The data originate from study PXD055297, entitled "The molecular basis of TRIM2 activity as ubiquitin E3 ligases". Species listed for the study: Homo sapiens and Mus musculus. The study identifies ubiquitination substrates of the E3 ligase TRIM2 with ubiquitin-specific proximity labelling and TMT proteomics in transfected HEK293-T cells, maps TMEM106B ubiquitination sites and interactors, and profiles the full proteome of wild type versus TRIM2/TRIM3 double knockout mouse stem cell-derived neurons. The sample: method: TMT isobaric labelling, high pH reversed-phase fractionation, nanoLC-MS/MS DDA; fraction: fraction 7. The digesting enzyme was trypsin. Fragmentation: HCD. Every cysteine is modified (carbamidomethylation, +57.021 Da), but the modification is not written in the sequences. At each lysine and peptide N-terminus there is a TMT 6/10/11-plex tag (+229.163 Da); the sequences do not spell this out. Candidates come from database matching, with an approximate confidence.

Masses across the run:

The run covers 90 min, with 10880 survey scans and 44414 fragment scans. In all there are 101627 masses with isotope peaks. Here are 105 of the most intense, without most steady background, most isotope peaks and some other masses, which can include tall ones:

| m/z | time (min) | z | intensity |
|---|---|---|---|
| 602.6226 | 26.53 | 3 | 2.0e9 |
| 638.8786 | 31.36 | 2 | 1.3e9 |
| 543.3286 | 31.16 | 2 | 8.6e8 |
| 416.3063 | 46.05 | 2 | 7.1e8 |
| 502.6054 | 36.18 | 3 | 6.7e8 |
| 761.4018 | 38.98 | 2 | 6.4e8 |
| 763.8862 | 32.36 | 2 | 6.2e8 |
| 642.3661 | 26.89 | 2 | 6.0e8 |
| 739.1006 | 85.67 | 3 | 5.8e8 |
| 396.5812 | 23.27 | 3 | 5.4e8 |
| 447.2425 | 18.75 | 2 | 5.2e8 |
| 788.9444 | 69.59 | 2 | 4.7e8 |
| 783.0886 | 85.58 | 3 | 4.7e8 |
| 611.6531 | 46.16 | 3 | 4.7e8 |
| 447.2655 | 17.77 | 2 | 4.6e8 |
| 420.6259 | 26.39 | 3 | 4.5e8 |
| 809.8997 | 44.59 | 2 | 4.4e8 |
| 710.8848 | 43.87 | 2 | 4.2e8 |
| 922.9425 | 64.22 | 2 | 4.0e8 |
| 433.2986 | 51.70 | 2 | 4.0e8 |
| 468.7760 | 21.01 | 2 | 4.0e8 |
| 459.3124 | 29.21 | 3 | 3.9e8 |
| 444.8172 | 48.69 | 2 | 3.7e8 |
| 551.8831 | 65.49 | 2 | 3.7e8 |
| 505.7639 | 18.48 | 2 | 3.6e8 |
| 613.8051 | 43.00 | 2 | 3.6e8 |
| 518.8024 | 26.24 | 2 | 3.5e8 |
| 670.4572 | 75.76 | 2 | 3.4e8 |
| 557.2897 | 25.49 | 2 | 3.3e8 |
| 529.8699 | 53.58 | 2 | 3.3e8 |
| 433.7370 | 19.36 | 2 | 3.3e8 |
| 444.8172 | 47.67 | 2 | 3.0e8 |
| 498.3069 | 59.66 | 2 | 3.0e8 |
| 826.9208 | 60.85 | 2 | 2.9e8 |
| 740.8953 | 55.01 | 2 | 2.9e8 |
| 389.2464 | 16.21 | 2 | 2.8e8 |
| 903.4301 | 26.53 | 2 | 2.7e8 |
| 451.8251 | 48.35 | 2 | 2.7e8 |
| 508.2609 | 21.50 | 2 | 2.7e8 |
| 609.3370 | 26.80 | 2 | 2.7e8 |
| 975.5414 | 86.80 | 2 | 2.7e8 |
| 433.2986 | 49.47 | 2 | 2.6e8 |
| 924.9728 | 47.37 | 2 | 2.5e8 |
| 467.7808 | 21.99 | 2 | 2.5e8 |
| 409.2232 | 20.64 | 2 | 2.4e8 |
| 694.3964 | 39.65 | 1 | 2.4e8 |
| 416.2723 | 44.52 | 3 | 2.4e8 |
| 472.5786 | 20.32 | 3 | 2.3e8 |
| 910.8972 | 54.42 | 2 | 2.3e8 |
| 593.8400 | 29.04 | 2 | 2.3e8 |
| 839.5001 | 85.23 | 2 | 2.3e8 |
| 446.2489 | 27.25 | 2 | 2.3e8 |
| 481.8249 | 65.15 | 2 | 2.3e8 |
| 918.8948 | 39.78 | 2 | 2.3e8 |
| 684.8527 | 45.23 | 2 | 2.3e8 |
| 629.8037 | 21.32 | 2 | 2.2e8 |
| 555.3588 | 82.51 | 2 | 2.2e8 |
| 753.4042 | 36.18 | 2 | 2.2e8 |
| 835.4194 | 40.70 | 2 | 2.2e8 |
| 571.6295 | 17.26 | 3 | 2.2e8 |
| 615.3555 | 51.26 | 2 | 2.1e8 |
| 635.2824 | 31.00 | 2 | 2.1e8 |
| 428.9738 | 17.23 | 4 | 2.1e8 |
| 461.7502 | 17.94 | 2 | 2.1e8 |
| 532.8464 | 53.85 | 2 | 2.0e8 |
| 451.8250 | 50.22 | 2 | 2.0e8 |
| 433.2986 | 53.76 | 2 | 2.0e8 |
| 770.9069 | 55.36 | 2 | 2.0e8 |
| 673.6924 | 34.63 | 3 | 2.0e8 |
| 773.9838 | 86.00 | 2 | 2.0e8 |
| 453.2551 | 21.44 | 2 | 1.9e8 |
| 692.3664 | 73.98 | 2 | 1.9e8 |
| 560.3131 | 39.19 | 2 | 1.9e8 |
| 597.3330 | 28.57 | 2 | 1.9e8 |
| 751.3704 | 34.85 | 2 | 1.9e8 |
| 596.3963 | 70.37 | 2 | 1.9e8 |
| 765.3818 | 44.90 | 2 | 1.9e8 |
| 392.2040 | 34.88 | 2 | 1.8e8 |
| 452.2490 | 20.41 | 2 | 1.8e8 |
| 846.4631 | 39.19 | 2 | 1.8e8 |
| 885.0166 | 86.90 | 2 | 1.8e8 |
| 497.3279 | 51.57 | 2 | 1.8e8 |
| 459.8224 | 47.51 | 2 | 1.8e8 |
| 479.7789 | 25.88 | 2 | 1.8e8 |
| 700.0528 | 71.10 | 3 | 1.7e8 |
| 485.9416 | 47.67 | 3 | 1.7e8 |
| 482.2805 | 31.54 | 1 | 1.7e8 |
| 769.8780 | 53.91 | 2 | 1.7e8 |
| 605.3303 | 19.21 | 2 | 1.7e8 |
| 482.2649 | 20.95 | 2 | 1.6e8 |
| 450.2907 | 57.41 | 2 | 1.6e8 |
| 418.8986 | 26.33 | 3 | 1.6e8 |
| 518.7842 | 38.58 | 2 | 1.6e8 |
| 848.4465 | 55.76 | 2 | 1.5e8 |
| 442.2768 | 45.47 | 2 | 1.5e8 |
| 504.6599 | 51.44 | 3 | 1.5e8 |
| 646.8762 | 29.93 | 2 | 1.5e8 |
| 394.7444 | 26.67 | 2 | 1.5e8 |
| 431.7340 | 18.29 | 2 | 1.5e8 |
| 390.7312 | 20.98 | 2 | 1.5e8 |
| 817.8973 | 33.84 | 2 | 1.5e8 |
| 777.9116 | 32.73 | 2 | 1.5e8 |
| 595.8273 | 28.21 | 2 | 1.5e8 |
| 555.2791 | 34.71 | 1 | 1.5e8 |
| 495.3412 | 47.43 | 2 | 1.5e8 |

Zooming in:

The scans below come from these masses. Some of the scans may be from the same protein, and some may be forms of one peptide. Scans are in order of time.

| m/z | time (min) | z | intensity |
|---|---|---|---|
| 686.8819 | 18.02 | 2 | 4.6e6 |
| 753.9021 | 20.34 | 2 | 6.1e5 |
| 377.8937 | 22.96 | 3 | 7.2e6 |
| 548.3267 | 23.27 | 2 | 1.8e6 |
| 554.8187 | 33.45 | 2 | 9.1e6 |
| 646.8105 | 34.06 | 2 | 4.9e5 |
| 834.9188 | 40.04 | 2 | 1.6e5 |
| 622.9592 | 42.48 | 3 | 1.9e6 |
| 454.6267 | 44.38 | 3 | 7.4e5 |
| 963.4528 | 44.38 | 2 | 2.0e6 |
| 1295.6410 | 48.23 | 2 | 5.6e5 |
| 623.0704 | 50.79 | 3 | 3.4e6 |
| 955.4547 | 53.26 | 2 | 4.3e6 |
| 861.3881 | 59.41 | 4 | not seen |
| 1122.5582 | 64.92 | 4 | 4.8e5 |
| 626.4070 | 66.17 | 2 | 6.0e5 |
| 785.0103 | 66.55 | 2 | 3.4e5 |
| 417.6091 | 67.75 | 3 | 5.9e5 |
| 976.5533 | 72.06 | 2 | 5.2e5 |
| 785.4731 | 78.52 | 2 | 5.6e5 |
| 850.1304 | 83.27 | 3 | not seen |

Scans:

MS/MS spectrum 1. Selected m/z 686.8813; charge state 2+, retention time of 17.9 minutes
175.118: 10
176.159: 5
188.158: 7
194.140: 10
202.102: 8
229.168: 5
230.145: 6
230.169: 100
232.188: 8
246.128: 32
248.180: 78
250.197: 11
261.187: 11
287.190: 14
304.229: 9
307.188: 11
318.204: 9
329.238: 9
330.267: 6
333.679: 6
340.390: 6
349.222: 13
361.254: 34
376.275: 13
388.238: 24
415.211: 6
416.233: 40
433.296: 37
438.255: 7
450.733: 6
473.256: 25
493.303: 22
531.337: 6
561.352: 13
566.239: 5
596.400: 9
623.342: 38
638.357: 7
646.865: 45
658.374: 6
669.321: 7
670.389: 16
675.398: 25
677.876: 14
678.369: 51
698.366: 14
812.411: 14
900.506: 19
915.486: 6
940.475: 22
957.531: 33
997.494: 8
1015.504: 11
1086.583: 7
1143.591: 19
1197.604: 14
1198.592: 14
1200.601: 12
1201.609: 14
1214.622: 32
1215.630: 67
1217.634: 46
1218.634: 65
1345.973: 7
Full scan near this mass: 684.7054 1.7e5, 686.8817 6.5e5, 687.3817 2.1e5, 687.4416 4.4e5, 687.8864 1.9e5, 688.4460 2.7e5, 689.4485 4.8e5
Fragment matches:
- 230.169: whole tag
- 678.369: p-NH3++
- 416.233: b2
- 433.296: y2
- 957.531: y7
- 675.398: y4
- 473.256: b3
- 388.238: a2
- 940.475: b7
- 900.506: y6
- 677.876: p-H2O++
- 698.366: b5
- 287.190: b1
- 812.411: b6
- 376.275: y1
- 561.352: y3
- 997.494: b8
- 1086.583: y8
- 658.374: y4-NH3
Candidate: GEGPQNQGK
Reliability: very strong, 99%
From: Ribosome-binding protein 1 (Rrbp1, Q99PL5)

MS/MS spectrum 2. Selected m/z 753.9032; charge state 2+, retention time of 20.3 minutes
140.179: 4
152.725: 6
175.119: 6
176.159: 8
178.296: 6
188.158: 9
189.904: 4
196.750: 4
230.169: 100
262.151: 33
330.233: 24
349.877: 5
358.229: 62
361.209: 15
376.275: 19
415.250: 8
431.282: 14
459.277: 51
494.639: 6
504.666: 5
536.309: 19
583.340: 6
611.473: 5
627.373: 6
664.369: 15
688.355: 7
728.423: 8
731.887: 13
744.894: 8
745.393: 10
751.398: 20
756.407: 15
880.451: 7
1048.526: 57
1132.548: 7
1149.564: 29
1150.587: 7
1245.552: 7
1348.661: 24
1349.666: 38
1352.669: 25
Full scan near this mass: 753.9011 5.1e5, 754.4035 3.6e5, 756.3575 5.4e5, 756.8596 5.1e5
Fragment matches:
- 230.169: whole tag
- 358.229: b1
- 1048.526: y7
- 459.277: b2
- 1149.564: y8
- 330.233: a1
- 751.398: y4
- 536.309: y2
- 376.275: y1
- 756.407: b5
- 664.369: y3
- 431.282: a2
- 745.393: p-NH3++
- 744.894: p-H2O++
- 880.451: y5
- 1132.548: y8-NH3
- 627.373: b4
Candidate: QTPAESQCK
Reliability: very strong, 99%
From: Ankyrin repeat domain 50 (Ankrd50, F7BE84)

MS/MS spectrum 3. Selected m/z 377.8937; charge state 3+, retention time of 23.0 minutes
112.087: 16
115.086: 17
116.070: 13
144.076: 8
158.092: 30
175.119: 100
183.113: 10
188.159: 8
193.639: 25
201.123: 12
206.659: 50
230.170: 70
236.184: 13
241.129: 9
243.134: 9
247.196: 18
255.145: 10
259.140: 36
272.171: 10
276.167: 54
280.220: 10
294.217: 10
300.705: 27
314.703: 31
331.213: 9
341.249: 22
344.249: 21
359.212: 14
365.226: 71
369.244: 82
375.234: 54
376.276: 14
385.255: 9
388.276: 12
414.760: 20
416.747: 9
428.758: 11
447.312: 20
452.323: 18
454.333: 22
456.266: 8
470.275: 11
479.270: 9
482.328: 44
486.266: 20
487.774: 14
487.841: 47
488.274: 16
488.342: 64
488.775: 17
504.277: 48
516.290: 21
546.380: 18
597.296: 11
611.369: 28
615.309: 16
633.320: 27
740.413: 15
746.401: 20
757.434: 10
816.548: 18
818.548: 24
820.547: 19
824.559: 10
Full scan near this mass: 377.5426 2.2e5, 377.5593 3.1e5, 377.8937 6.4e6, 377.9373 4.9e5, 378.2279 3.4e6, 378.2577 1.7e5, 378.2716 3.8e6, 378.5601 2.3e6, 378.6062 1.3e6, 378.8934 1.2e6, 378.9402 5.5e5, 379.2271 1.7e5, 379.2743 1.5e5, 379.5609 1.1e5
Fragment matches:
- 175.119: y1
- 230.170: whole tag
- 276.167: y2
- 375.234: y3
- 504.277: y4
- 482.328: b2-NH3
- 259.140: y2-NH3
- 314.703: b3++
- 158.092: y1-NH3
- 611.369: b3-NH3
- 633.320: y5
- 193.639: b1++
- 486.266: y4-H2O
- 746.401: y6
- 615.309: y5-H2O
- 112.087: immonium R-NH3
- 740.413: b4-NH3
- 470.275: b6-H2O++
- 428.758: b5++
- 757.434: b4
Candidate: RLEEVTR
Reliability: very strong, 99%
From: Ribosome-binding protein 1 (Rrbp1, Q99PL5) (or a close relative)

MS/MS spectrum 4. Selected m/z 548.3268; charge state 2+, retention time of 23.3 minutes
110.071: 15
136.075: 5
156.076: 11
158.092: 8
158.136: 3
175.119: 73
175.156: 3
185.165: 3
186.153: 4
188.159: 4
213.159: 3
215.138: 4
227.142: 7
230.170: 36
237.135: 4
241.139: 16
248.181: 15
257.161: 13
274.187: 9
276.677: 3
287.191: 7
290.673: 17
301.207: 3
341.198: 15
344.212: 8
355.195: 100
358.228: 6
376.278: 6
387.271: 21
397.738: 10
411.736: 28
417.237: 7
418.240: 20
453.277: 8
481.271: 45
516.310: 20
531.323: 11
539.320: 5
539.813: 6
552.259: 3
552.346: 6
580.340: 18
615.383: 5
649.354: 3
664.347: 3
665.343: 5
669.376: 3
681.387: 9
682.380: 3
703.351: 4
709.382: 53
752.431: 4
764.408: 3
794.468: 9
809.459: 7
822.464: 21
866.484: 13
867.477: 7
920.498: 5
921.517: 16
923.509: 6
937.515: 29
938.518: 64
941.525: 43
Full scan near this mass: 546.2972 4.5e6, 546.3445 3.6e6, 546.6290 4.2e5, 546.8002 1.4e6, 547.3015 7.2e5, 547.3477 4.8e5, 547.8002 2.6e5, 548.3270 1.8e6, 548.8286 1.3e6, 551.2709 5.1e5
Fragment matches:
- 355.195: b5++
- 175.119: y1
- 709.382: b5
- 481.271: b3
- 230.170: whole tag
- 411.736: b6++
- 822.464: b6
- 387.271: y3
- 516.310: y4
- 580.340: b4
- 290.673: b4++
- 110.071: immonium H
- 257.161: y2-NH3
- 274.187: y2
- 681.387: a5
- 794.468: a6
- 158.092: y1-NH3
- 453.277: a3
- 344.212: b2
- 287.191: b1
- 809.459: y7
- 552.346: a4
- 539.813: p-NH3++
- 615.383: y5
- 539.320: p-H2O++
- 237.135: internal HV
- 213.159: internal IV
- 185.165: internal IV-CO
Candidate: GGHVEIVR
Reliability: very strong, 99%
From: Kinase D-interacting substrate of 220 kDa (Kidins220, E9Q9B7)

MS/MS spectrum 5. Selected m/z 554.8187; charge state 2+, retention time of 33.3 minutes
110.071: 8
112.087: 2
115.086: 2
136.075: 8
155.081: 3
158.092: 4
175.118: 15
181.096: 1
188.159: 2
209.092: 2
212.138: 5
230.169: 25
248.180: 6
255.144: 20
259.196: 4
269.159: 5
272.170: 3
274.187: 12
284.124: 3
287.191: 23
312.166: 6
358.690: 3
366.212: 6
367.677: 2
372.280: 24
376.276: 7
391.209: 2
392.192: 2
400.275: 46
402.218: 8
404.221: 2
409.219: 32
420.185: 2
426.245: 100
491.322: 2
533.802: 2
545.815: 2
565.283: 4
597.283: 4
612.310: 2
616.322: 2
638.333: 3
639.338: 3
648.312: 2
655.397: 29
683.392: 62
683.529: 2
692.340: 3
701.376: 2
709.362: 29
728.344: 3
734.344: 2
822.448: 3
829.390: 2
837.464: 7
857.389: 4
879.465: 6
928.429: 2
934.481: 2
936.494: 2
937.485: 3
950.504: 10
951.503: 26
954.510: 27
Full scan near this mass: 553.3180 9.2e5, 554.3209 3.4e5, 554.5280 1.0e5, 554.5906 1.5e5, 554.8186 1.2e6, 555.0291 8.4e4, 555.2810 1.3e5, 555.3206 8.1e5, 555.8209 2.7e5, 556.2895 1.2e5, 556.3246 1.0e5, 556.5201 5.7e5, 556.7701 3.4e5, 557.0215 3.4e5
Fragment matches:
- 426.245: y4
- 683.392: b5
- 400.275: b2
- 409.219: y4-NH3
- 709.362: y7
- 655.397: a5
- 230.169: whole tag
- 372.280: a2
- 287.191: b1
- 255.144: y2-NH3
- 175.118: y1
- 837.464: b7
- 312.166: y3-NH3
- 158.092: y1-NH3
- 259.196: a1
- 284.124: internal PGE
- 272.170: y2
- 692.340: y7-NH3
- 822.448: y8
- 155.081: internal PG
- 545.815: p-H2O++
- 112.087: immonium R-NH3
- 612.310: y6
Candidate: GLPGEPGPR
Reliability: very strong, 99%
From: Collagen alpha-1(V) chain (Col5a1, O88207)

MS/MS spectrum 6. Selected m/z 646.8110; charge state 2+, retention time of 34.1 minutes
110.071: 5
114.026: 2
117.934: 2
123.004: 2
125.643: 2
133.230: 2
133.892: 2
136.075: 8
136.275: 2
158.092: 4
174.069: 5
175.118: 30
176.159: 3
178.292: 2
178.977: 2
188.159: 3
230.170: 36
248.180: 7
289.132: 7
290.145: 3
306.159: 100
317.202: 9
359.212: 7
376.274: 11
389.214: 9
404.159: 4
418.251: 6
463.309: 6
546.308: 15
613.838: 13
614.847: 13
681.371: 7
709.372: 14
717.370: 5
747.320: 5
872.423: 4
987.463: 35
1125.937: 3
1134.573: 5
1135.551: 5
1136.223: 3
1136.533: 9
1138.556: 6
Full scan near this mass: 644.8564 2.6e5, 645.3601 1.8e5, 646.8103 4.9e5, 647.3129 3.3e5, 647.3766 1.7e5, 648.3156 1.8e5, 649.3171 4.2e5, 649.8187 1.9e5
Fragment matches:
- 306.159: y2
- 230.170: whole tag
- 987.463: b6
- 175.118: y1
- 546.308: b3
- 709.372: b4
- 317.202: b1
- 136.075: immonium Y
- 289.132: y2-NH3
- 418.251: b2
- 747.320: y5
- 404.159: y3-NH3
- 158.092: y1-NH3
Candidate: STQYYDMR
Reliability: very strong, 99%
From: Transmembrane protein 39A (Tmem39a, Q9CYC3)

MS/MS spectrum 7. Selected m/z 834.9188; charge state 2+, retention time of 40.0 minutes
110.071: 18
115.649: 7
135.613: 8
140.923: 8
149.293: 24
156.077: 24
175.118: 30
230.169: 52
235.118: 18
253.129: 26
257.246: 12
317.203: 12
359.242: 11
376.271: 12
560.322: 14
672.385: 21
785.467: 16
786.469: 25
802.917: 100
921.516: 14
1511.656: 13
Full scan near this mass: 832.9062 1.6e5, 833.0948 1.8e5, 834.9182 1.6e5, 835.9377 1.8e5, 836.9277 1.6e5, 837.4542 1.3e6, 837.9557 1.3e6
Fragment matches: none
Candidate: no reliable match

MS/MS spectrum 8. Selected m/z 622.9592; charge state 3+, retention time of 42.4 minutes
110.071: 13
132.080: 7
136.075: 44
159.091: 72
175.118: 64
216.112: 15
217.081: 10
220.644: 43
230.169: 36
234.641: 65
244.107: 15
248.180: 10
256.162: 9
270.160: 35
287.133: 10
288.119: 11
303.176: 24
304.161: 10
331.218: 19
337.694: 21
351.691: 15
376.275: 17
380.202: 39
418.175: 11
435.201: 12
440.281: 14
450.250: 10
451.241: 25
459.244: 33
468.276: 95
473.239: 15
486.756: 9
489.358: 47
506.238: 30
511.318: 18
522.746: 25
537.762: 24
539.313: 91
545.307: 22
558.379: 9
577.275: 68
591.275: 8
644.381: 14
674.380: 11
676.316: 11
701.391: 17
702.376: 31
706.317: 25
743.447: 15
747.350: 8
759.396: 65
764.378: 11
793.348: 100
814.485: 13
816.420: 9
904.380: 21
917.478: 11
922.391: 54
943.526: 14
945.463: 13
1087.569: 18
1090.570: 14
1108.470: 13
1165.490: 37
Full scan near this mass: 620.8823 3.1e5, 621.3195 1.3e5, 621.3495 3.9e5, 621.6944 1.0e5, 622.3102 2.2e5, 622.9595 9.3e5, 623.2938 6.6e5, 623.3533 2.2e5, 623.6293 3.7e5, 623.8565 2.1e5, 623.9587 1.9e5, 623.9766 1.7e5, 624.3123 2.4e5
Fragment matches:
- 793.348: y7
- 468.276: b2
- 539.313: b3
- 159.091: immonium W
- 577.275: y5
- 234.641: b2++
- 759.396: b5
- 175.118: y1
- 922.391: y8
- 136.075: immonium Y
- 380.202: b5++
- 1165.490: y10
- 230.169: whole tag
- 270.160: b3++
- 702.376: b4
- 506.238: y4
- 706.317: y6
- 537.762: b7++
- 904.380: y8-H2O
- 331.218: b1
- 511.318: a3
- 244.107: internal GW
- 351.691: b4++
- 473.239: b6++
- 216.112: internal GW-CO
- 440.281: a2
- 1108.470: y9
- 110.071: immonium H
- 435.201: y3
- 288.119: internal SEA
- 418.175: y3-NH3
- 674.380: a4
- 217.081: internal ES
- 287.133: y2-NH3
- 304.161: y2
Candidate: THAYGWESEAAMER
Reliability: very strong, 99%
From: Cysteine desulfurase (Nfs1, Q9Z1J3)

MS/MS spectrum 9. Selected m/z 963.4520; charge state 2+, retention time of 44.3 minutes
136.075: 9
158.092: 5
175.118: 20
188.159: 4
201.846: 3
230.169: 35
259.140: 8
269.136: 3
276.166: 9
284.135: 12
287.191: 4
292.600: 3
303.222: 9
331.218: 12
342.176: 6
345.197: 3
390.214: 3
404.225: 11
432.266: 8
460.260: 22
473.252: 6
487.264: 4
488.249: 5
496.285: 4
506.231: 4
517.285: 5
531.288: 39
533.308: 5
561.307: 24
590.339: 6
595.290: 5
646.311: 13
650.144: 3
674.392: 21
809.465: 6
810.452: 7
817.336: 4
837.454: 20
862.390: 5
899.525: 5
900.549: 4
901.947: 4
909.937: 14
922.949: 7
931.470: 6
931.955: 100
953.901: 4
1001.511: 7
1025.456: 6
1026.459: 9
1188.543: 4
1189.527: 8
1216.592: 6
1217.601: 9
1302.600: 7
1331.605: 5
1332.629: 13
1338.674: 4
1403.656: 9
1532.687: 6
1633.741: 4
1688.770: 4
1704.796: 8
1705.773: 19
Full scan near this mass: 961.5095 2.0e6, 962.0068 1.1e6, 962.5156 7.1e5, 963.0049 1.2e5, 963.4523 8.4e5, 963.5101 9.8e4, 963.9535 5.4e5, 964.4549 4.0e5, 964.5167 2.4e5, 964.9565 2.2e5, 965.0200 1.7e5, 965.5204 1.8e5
Fragment matches:
- 531.288: y5-CH4SO
- 230.169: whole tag
- 561.307: b3
- 460.260: b2
- 674.392: b4
- 837.454: b5
- 175.118: y1
- 646.311: y6-CH4SO
- 331.218: b1
- 303.222: a1
- 1217.601: b8 isotope
- 136.075: immonium Y
- 276.166: y2
- 432.266: a2
- 259.140: y2-NH3
- 1216.592: b8
- 1025.456: y9-CH4SO
- 158.092: y1-NH3
- 595.290: y5
- 533.308: a3
- 862.390: y8-CH4SO
- 1331.605: b9
Candidate: TETLYYTDDTAM[Oxidation]TR
Reliability: very strong, 99%
From: ADP-ribosylhydrolase ARH3 (Adprs, Q8CG72)

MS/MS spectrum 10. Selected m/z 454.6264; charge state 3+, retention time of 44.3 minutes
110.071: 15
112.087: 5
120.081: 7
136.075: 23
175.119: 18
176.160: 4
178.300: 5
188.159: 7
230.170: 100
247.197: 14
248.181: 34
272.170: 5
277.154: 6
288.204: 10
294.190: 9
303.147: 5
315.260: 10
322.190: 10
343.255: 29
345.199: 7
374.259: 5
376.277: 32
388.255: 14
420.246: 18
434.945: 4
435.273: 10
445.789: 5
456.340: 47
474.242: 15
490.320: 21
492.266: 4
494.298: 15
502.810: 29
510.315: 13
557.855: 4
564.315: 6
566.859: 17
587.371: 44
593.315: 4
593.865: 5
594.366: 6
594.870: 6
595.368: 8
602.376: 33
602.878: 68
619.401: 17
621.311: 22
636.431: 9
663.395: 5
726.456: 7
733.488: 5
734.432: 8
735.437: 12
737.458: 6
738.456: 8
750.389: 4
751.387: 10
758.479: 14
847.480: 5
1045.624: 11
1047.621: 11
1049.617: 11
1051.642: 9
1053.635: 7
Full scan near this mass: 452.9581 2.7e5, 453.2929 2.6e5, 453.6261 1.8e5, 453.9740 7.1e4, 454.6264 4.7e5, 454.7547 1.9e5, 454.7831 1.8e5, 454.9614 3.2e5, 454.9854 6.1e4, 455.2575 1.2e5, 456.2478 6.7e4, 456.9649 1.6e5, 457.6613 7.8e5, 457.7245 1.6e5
Fragment matches:
- 230.170: whole tag
- 456.340: b2
- 587.371: y3
- 376.277: y1
- 343.255: b1
- 136.075: immonium Y
- 490.320: y2
- 619.401: b3
- 388.255: b4++
- 758.479: b4-NH3
- 510.315: y6++
- 315.260: a1
- 294.190: y3++
- 112.087: immonium R-NH3
Candidate: LLYRPNK
Reliability: very strong, 98%
From: Kinase D-interacting substrate of 220 kDa (Kidins220, E9Q9B7)

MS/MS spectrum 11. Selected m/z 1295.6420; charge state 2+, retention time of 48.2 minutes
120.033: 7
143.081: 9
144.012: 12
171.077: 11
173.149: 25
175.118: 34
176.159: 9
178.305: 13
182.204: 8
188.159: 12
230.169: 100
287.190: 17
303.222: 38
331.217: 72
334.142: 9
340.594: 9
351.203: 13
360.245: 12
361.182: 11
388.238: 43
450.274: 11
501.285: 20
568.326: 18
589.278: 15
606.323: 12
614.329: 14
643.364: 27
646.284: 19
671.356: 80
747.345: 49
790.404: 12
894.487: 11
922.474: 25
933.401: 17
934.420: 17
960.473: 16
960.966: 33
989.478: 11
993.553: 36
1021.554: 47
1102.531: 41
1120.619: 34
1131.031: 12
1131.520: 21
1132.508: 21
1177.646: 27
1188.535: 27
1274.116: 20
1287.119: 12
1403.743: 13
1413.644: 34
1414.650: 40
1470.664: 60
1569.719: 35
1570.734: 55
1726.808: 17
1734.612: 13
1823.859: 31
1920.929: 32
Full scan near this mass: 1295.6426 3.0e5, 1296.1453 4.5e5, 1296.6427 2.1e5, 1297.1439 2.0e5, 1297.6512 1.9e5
Fragment matches:
- 230.169: whole tag
- 671.356: b5
- 331.217: b1
- 1470.664: y15
- 1570.734: y16 isotope
- 747.345: y7
- 1021.554: b9
- 388.238: b2
- 1414.650: y14 isotope
- 303.222: a1
- 993.553: a9
- 1569.719: y16
- 1413.644: y14
- 1120.619: b10
- 175.118: y1
- 1177.646: b11
- 1188.535: y12
- 643.364: a5
- 922.474: b8
- 1131.520: y11
- 501.285: b3
- 933.401: y9
- 960.473: y20++
- 589.278: y5
- 614.329: b4
- 351.203: internal PPGV
- 1287.119: p-NH3++
- 360.245: a2
- 894.487: a8
- 171.077: internal GP[Oxidation]
- 361.182: y3
- 143.081: internal GP[Oxidation]-CO
Candidate: TGP[Oxidation]P[Oxidation]GPPGVVGPQGPTGETGPMGER
Reliability: strong, 90%
From: Collagen alpha-1(V) chain (Col5a1, O88207)

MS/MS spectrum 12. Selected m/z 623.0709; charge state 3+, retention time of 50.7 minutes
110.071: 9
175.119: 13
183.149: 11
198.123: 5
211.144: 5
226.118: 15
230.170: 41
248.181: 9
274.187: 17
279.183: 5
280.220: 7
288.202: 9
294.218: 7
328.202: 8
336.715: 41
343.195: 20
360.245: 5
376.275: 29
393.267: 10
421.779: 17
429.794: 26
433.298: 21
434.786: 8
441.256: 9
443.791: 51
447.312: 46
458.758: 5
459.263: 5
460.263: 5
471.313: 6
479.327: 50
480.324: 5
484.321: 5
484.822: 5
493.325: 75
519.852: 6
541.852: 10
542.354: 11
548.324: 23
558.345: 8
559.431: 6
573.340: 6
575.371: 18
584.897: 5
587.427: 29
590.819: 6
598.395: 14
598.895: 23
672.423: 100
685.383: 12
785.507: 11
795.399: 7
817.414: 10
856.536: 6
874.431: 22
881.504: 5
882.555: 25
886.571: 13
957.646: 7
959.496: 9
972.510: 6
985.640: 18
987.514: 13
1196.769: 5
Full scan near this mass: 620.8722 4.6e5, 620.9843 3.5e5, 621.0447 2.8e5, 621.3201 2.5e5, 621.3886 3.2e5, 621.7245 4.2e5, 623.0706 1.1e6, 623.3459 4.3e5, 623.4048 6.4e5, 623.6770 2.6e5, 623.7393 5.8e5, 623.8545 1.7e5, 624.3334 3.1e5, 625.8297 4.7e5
Fragment matches:
- 672.423: y4
- 493.325: b5++
- 443.791: b4++
- 447.312: y2
- 230.170: whole tag
- 336.715: y4++
- 587.427: b1
- 376.275: y1
- 882.555: y6
- 575.371: y3
- 985.640: b5
- 226.118: internal PQ
- 598.395: b7++
- 886.571: b4
- 785.507: y5
- 542.354: b6++ isotope
- 183.149: internal PL-CO
- 393.267: b3++
- 541.852: b6++
- 328.202: y4-NH3++
- 558.345: y3-NH3
- 434.786: b4-H2O++
- 957.646: a5
- 294.218: b1++
- 559.431: a1
- 484.822: b5-H2O++ isotope
- 484.321: b5-H2O++
- 211.144: internal PL
- 198.123: internal PQ-CO
Candidate: KPTTVPLPQAK
Reliability: very strong, 99%
From: Translocation protein SEC63 homolog (Sec63, Q8VHE0)
Likely also present: ETLEDGLPVHDGK [z=3] - y2 433.298, b2 460.263, y3 548.324, b3 573.340, y4 685.383, b5 817.414, b6 874.431, y6 881.504, b7 987.514

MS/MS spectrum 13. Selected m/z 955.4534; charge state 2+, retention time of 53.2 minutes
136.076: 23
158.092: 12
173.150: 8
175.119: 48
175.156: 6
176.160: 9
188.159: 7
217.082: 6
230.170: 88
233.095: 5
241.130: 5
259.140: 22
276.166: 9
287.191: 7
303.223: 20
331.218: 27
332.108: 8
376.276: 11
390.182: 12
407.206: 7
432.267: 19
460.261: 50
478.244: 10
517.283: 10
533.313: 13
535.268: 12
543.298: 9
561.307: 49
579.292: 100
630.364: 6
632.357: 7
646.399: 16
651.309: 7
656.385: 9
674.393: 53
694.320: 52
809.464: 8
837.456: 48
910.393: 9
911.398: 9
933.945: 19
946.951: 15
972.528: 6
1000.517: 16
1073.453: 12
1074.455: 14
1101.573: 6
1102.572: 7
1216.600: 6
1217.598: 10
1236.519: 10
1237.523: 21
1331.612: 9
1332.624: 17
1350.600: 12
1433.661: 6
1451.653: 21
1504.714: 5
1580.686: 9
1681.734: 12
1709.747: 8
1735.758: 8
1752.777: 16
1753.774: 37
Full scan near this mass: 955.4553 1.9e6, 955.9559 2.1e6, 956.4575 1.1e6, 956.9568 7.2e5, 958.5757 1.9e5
Relative to scan 9, the neutral mass is about 16.00 Da lighter. Shared peaks include scan 9's b2, b3, b4, b5, b8, b9, y1 and y2. Moved by the same mass: that scan's y5 to 579.292.
Fragment matches:
- 579.292: y5
- 230.170: whole tag
- 674.393: b4
- 694.320: y6
- 460.261: b2
- 561.307: b3
- 175.119: y1
- 837.456: b5
- 331.218: b1
- 136.076: immonium Y
- 259.140: y2-NH3
- 303.223: a1
- 432.267: a2
- 1000.517: b6
- 646.399: a4
- 946.951: p-NH3++
- 1074.455: y9 isotope
- 533.313: a3
- 390.182: y3-NH3
- 158.092: y1-NH3
- 1073.453: y9
- 1236.519: y10
- 478.244: y4
- 1331.612: b9
- 911.398: y8 isotope
- 910.393: y8
- 656.385: b4-H2O
- 543.298: b3-H2O
- 276.166: y2
- 809.464: a5
- 332.108: internal TDD
- 407.206: y3
- 1102.572: b7 isotope
- 1101.573: b7
- 1216.600: b8
- 972.528: a6
- 217.082: internal TD
- 233.095: internal MT
Candidate: TETLYYTDDTAMTR
Reliability: very strong, 99%
From: ADP-ribosylhydrolase ARH3 (Adprs, Q8CG72)

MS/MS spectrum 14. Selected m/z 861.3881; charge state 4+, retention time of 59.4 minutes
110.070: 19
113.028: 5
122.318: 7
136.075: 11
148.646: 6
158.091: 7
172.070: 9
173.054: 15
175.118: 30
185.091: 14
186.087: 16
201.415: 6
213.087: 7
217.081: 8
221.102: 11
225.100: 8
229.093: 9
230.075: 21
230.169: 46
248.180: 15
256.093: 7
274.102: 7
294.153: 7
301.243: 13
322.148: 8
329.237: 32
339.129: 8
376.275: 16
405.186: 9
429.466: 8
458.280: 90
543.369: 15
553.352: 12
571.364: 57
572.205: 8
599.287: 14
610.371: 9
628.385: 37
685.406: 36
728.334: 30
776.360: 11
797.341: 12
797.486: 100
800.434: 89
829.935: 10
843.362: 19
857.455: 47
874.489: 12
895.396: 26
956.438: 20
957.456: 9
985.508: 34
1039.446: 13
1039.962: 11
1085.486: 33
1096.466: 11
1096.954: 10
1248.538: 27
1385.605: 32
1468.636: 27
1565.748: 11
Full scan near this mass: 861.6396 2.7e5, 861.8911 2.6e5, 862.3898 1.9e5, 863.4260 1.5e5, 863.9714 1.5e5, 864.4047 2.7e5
Fragment matches:
- 458.280: b2
- 800.434: b6
- 571.364: b3
- 857.455: b7
- 230.169: whole tag
- 628.385: b4
- 685.406: b5
- 985.508: b8
- 1085.486: y8
- 329.237: b1
- 1385.605: y10
- 175.118: y1
- 728.334: y5
- 1248.538: y9
- 1468.636: y11-CH4SO
- 230.075: internal GGD
- 956.438: y7
- 843.362: y6
- 110.070: immonium H
- 186.087: internal GQ
- 543.369: a3
- 173.054: internal GD
- 599.287: y4
- 185.091: internal PS
- 301.243: a1
- 553.352: b3-H2O
- 136.075: immonium Y
- 610.371: b4-H2O
- 322.148: internal PSH
- 217.081: internal TD
- 256.093: internal TDG-H2O
- 274.102: internal TDG
- 158.091: y1-NH3
Candidate: VEIGGDGQTTDGTEPSHM[Oxidation]HYELDENYFR
Reliability: very strong, 99%
From: Galactocerebrosidase (Galc, P54818)

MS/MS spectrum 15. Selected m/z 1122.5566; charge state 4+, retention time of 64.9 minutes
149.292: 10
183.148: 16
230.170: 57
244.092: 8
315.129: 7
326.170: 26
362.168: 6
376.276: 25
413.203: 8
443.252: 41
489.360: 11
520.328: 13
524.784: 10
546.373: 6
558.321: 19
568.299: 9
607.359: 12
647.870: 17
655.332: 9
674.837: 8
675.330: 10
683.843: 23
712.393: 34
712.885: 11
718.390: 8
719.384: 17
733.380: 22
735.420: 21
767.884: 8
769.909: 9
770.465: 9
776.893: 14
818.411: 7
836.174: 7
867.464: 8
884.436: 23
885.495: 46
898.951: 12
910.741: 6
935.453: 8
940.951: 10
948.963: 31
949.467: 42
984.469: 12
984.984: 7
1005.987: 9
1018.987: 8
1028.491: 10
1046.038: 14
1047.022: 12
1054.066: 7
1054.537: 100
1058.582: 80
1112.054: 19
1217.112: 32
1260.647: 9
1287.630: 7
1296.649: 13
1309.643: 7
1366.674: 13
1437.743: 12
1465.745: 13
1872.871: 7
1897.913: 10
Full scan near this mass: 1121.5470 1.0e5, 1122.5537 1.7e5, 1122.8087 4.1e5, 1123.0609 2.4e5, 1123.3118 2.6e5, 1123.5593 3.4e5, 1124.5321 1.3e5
Fragment matches:
- 1054.537: y15++
- 230.170: whole tag
- 885.495: b6
- 949.467: y13++
- 443.252: b6++
- 712.393: y9++
- 1217.112: y18++
- 948.963: b16++
- 326.170: internal PLD
- 376.276: y1
- 683.843: b11++
- 884.436: b15++
- 733.380: b12++
- 735.420: y5
- 558.321: b3
- 1112.054: y16++
- 647.870: y8++
- 776.893: b13++
- 1046.038: y15-NH3++
- 520.328: y3
- 1465.745: b12
- 1366.674: b11
- 607.359: y4
- 1437.743: a12
- 984.469: b17++
- 898.951: y12++
- 940.951: y13-NH3++
- 1897.913: y13
- 675.330: b11-NH3++
- 524.784: b7++
- 568.299: b8++
- 655.332: b10++
- 769.909: y10++
- 770.465: b5
- 1260.647: y19++
- 413.203: internal SPLD
- 718.390: y5-NH3
- 674.837: b11-H2O++
- 1018.987: b18-H2O++
- 767.884: b13-H2O++
- 244.092: internal NE
- 315.129: internal NEA
- 1309.643: b10
- 1287.630: y20-NH3++
- 818.411: b14-H2O++
Candidate: RGDVLDYSSSGVSTNEASPLDPITEEDEKSDQSGSK
Reliability: very strong, 99%
From: Kinase D-interacting substrate of 220 kDa (Kidins220, E9Q9B7)

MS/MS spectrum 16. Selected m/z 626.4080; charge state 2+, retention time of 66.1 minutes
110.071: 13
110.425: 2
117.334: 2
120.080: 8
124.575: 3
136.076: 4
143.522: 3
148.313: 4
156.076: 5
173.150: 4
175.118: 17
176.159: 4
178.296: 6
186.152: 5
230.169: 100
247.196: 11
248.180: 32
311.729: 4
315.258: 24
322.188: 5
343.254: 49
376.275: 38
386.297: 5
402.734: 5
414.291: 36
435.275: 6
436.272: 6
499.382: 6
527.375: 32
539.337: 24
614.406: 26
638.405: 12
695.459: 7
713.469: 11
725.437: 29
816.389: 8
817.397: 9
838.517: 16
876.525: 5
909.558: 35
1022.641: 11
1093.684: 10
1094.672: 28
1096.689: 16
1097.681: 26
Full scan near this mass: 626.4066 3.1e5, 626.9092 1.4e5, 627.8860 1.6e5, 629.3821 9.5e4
Fragment matches:
- 230.169: whole tag
- 343.254: b1
- 376.275: y1
- 414.291: b2
- 909.558: y6
- 527.375: b3
- 725.437: y4
- 614.406: b4
- 539.337: y2
- 315.258: a1
- 838.517: y5
- 638.405: y3
- 713.469: b5
- 695.459: b5-H2O
- 499.382: a3
- 386.297: a2
- 136.076: immonium Y
Candidate: IALSVYK
Reliability: very strong, 99%
From: Collagen alpha-1(V) chain (Col5a1, O88207)

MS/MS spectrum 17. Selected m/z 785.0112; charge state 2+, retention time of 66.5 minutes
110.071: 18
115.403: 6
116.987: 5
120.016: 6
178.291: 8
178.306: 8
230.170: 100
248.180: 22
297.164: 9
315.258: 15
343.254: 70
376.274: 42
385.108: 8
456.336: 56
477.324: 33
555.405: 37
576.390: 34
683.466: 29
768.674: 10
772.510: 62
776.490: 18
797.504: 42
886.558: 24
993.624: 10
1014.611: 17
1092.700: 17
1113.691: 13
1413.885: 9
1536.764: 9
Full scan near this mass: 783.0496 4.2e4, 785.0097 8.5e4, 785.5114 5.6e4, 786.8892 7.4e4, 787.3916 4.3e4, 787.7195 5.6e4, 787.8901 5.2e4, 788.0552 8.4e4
Fragment matches:
- 230.170: whole tag
- 343.254: b1
- 772.510: y5
- 456.336: b2
- 376.274: y1
- 797.504: b5
- 555.405: b3
- 576.390: y3
- 477.324: y2
- 683.466: b4
- 886.558: y6
- 776.490: p-NH3++
- 1014.611: y7
- 1092.700: b8
- 315.258: a1
- 1113.691: y8
- 993.624: b7
Candidate: LIVQNPVVTK
Reliability: very strong, 99%
From: Ubiquitin carboxyl-terminal hydrolase 34 (Usp34, Q6ZQ93)

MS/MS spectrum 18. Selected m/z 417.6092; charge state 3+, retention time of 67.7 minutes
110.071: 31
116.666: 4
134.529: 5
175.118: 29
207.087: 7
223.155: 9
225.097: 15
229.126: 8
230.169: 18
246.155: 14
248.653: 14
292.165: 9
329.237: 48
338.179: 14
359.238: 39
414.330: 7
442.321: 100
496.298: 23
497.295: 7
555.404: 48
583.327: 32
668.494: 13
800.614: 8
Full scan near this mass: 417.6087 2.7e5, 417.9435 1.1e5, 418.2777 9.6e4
Fragment matches:
- 442.321: b2
- 329.237: b1
- 555.404: b3
- 359.238: y3
- 583.327: y5
- 110.071: immonium H
- 175.118: y1
- 496.298: y4
- 230.169: whole tag
- 225.097: internal SH
- 246.155: y2
- 248.653: y4++
- 338.179: internal LSH
- 668.494: b4
- 292.165: y5++
- 229.126: y2-NH3
- 207.087: internal SH-H2O
- 414.330: a2
Candidate: VLLLSHLAR
Reliability: very strong, 99%
From: Translocation protein SEC63 homolog (Sec63, Q8VHE0)

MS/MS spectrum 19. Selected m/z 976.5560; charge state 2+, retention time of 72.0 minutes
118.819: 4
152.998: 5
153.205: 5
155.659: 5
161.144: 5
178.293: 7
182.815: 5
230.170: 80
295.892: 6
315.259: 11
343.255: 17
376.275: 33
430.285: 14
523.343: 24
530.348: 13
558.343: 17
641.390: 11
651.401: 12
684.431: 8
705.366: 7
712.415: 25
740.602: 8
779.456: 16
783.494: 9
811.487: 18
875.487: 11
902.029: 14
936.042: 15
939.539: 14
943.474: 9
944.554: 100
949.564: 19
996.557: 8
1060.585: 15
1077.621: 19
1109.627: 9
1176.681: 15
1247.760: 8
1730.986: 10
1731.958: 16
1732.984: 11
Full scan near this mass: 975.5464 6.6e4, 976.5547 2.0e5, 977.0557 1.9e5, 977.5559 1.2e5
Fragment matches:
- 944.554: p-CH4SO++
- 230.170: whole tag
- 376.275: y1
- 712.415: b5-CH4SO
- 523.343: y2
- 1077.621: y7
- 949.564: y6
- 811.487: b6-CH4SO
- 558.343: b3
- 343.255: b1
- 779.456: y4
- 1176.681: y8
- 939.539: b7-CH4SO
- 430.285: b2
- 530.348: a3
- 651.401: y3
- 315.259: a1
- 875.487: b6
Candidate: LSQM[Oxidation]AVQGLQQFK
Reliability: very strong, 99%
From: Translocation protein SEC63 homolog (Sec63, Q8VHE0)

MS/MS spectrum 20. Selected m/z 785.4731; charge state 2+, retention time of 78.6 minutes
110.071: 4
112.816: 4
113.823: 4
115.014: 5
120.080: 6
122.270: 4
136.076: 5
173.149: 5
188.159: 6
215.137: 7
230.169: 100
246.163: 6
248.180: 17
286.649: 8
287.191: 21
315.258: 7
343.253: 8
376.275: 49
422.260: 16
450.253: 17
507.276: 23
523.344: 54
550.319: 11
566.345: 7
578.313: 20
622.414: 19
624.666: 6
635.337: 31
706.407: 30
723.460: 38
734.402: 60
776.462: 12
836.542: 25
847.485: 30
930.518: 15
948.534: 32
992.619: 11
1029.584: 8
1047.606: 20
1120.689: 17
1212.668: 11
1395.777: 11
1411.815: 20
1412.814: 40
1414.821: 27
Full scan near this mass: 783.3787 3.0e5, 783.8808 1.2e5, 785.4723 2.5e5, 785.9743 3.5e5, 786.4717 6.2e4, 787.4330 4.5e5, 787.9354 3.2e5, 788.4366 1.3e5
Fragment matches:
- 230.169: whole tag
- 734.402: b6
- 523.344: y2
- 376.275: y1
- 723.460: y4
- 948.534: b8
- 635.337: b5
- 847.485: b7
- 706.407: a6
- 836.542: y5
- 507.276: b3
- 287.191: b1
- 1047.606: b9
- 578.313: b4
- 622.414: y3
- 450.253: b2
- 1120.689: y9
- 422.260: a2
- 930.518: b8-H2O
- 776.462: p-H2O++
- 550.319: a4
- 1029.584: b9-H2O
- 215.137: internal IT
- 120.080: immonium F
- 136.076: immonium Y
Candidate: GYGAGVITVFK
Reliability: very strong, 99%
From: ADP-ribosylhydrolase ARH3 (Adprs, Q8CG72)

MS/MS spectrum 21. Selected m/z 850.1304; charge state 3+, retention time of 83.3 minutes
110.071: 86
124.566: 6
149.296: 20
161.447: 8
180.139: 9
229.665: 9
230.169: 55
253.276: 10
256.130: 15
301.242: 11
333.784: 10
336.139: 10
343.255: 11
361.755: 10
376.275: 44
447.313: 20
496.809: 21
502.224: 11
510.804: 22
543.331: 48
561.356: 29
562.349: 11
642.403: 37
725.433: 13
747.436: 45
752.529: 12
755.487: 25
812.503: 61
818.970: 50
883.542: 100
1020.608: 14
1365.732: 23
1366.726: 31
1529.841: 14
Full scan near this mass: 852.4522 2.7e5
Fragment matches:
- 883.542: b7
- 110.071: immonium H
- 812.503: b6
- 230.169: whole tag
- 543.331: b3
- 747.436: y4
- 376.275: y1
- 642.403: b4
- 1366.726: y10 isotope
- 561.356: y3
- 755.487: b5
- 1365.732: y10
- 510.804: b8++
- 447.313: y2
- 256.130: internal PGT
- 1020.608: b8
- 301.242: a1
Candidate: VVDVIGAHYPGTYTVWNAK
Reliability: strong, 90%
From: Galactocerebrosidase (Galc, P54818)

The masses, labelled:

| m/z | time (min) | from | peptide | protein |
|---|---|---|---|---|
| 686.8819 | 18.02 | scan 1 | GEGPQNQGK | Rrbp1 |
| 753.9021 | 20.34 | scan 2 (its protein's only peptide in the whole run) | QTPAESQCK | Ankrd50 (rests on one peptide) |
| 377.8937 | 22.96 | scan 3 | RLEEVTR | Rrbp1 (or a close relative) |
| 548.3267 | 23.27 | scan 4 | GGHVEIVR | Kidins220 |
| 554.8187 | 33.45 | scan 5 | GLPGEPGPR | Col5a1 |
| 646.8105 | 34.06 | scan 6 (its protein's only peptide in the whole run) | STQYYDMR | Tmem39a (rests on one peptide) |
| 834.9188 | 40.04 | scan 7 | unknown | - |
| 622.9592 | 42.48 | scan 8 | THAYGWESEAAMER | Nfs1 |
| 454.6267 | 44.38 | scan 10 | LLYRPNK | Kidins220 |
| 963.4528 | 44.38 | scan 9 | TETLYYTDDTAM[Oxidation]TR | Adprs |
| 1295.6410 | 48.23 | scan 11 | TGP[Oxidation]P[Oxidation]GPPGVVGPQGPTGETGPMGER | Col5a1 |
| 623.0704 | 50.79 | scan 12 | KPTTVPLPQAK | Sec63 |
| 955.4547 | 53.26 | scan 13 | TETLYYTDDTAMTR | Adprs |
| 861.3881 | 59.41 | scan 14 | VEIGGDGQTTDGTEPSHM[Oxidation]HYELDENYFR | Galc |
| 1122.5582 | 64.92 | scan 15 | RGDVLDYSSSGVSTNEASPLDPITEEDEKSDQSGSK | Kidins220 |
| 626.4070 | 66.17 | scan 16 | IALSVYK | Col5a1 |
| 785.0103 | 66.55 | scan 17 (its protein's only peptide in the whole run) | LIVQNPVVTK | Usp34 (rests on one peptide) |
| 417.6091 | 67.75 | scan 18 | VLLLSHLAR | Sec63 |
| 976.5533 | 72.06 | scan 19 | LSQM[Oxidation]AVQGLQQFK | Sec63 |
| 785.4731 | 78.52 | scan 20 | GYGAGVITVFK | Adprs |
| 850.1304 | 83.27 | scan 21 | VVDVIGAHYPGTYTVWNAK | Galc |

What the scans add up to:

- Scans 1 and 3: 2 peptides of Ribosome-binding protein 1 (Rrbp1, Q99PL5). These scans cover residues 412-420 and 1086-1092 of its 1605 residues. 1 of the peptides could also come from a close relative.
- Scans 4, 10 and 15: 3 peptides of Kinase D-interacting substrate of 220 kDa (Kidins220, E9Q9B7). These scans cover residues 279-286, 396-402 and 1477-1512 of its 1793 residues.
- Scans 5, 11 and 16: 3 peptides of Collagen alpha-1(V) chain (Col5a1, O88207). These scans cover residues 168-174, 673-681 and 990-1014 of its 1838 residues.
- Scans 9, 13 and 20: 2 peptides of ADP-ribosylhydrolase ARH3 (Adprs, Q8CG72). These scans cover residues 76-89 and 121-131 of its 370 residues.
- Scans 12, 18 and 19: 3 peptides of Translocation protein SEC63 homolog (Sec63, Q8VHE0). These scans cover residues 303-311, 369-381 and 535-545 of its 760 residues.
- Scans 14 and 21: 2 peptides of Galactocerebrosidase (Galc, P54818). These scans cover residues 100-127 and 246-264 of its 684 residues.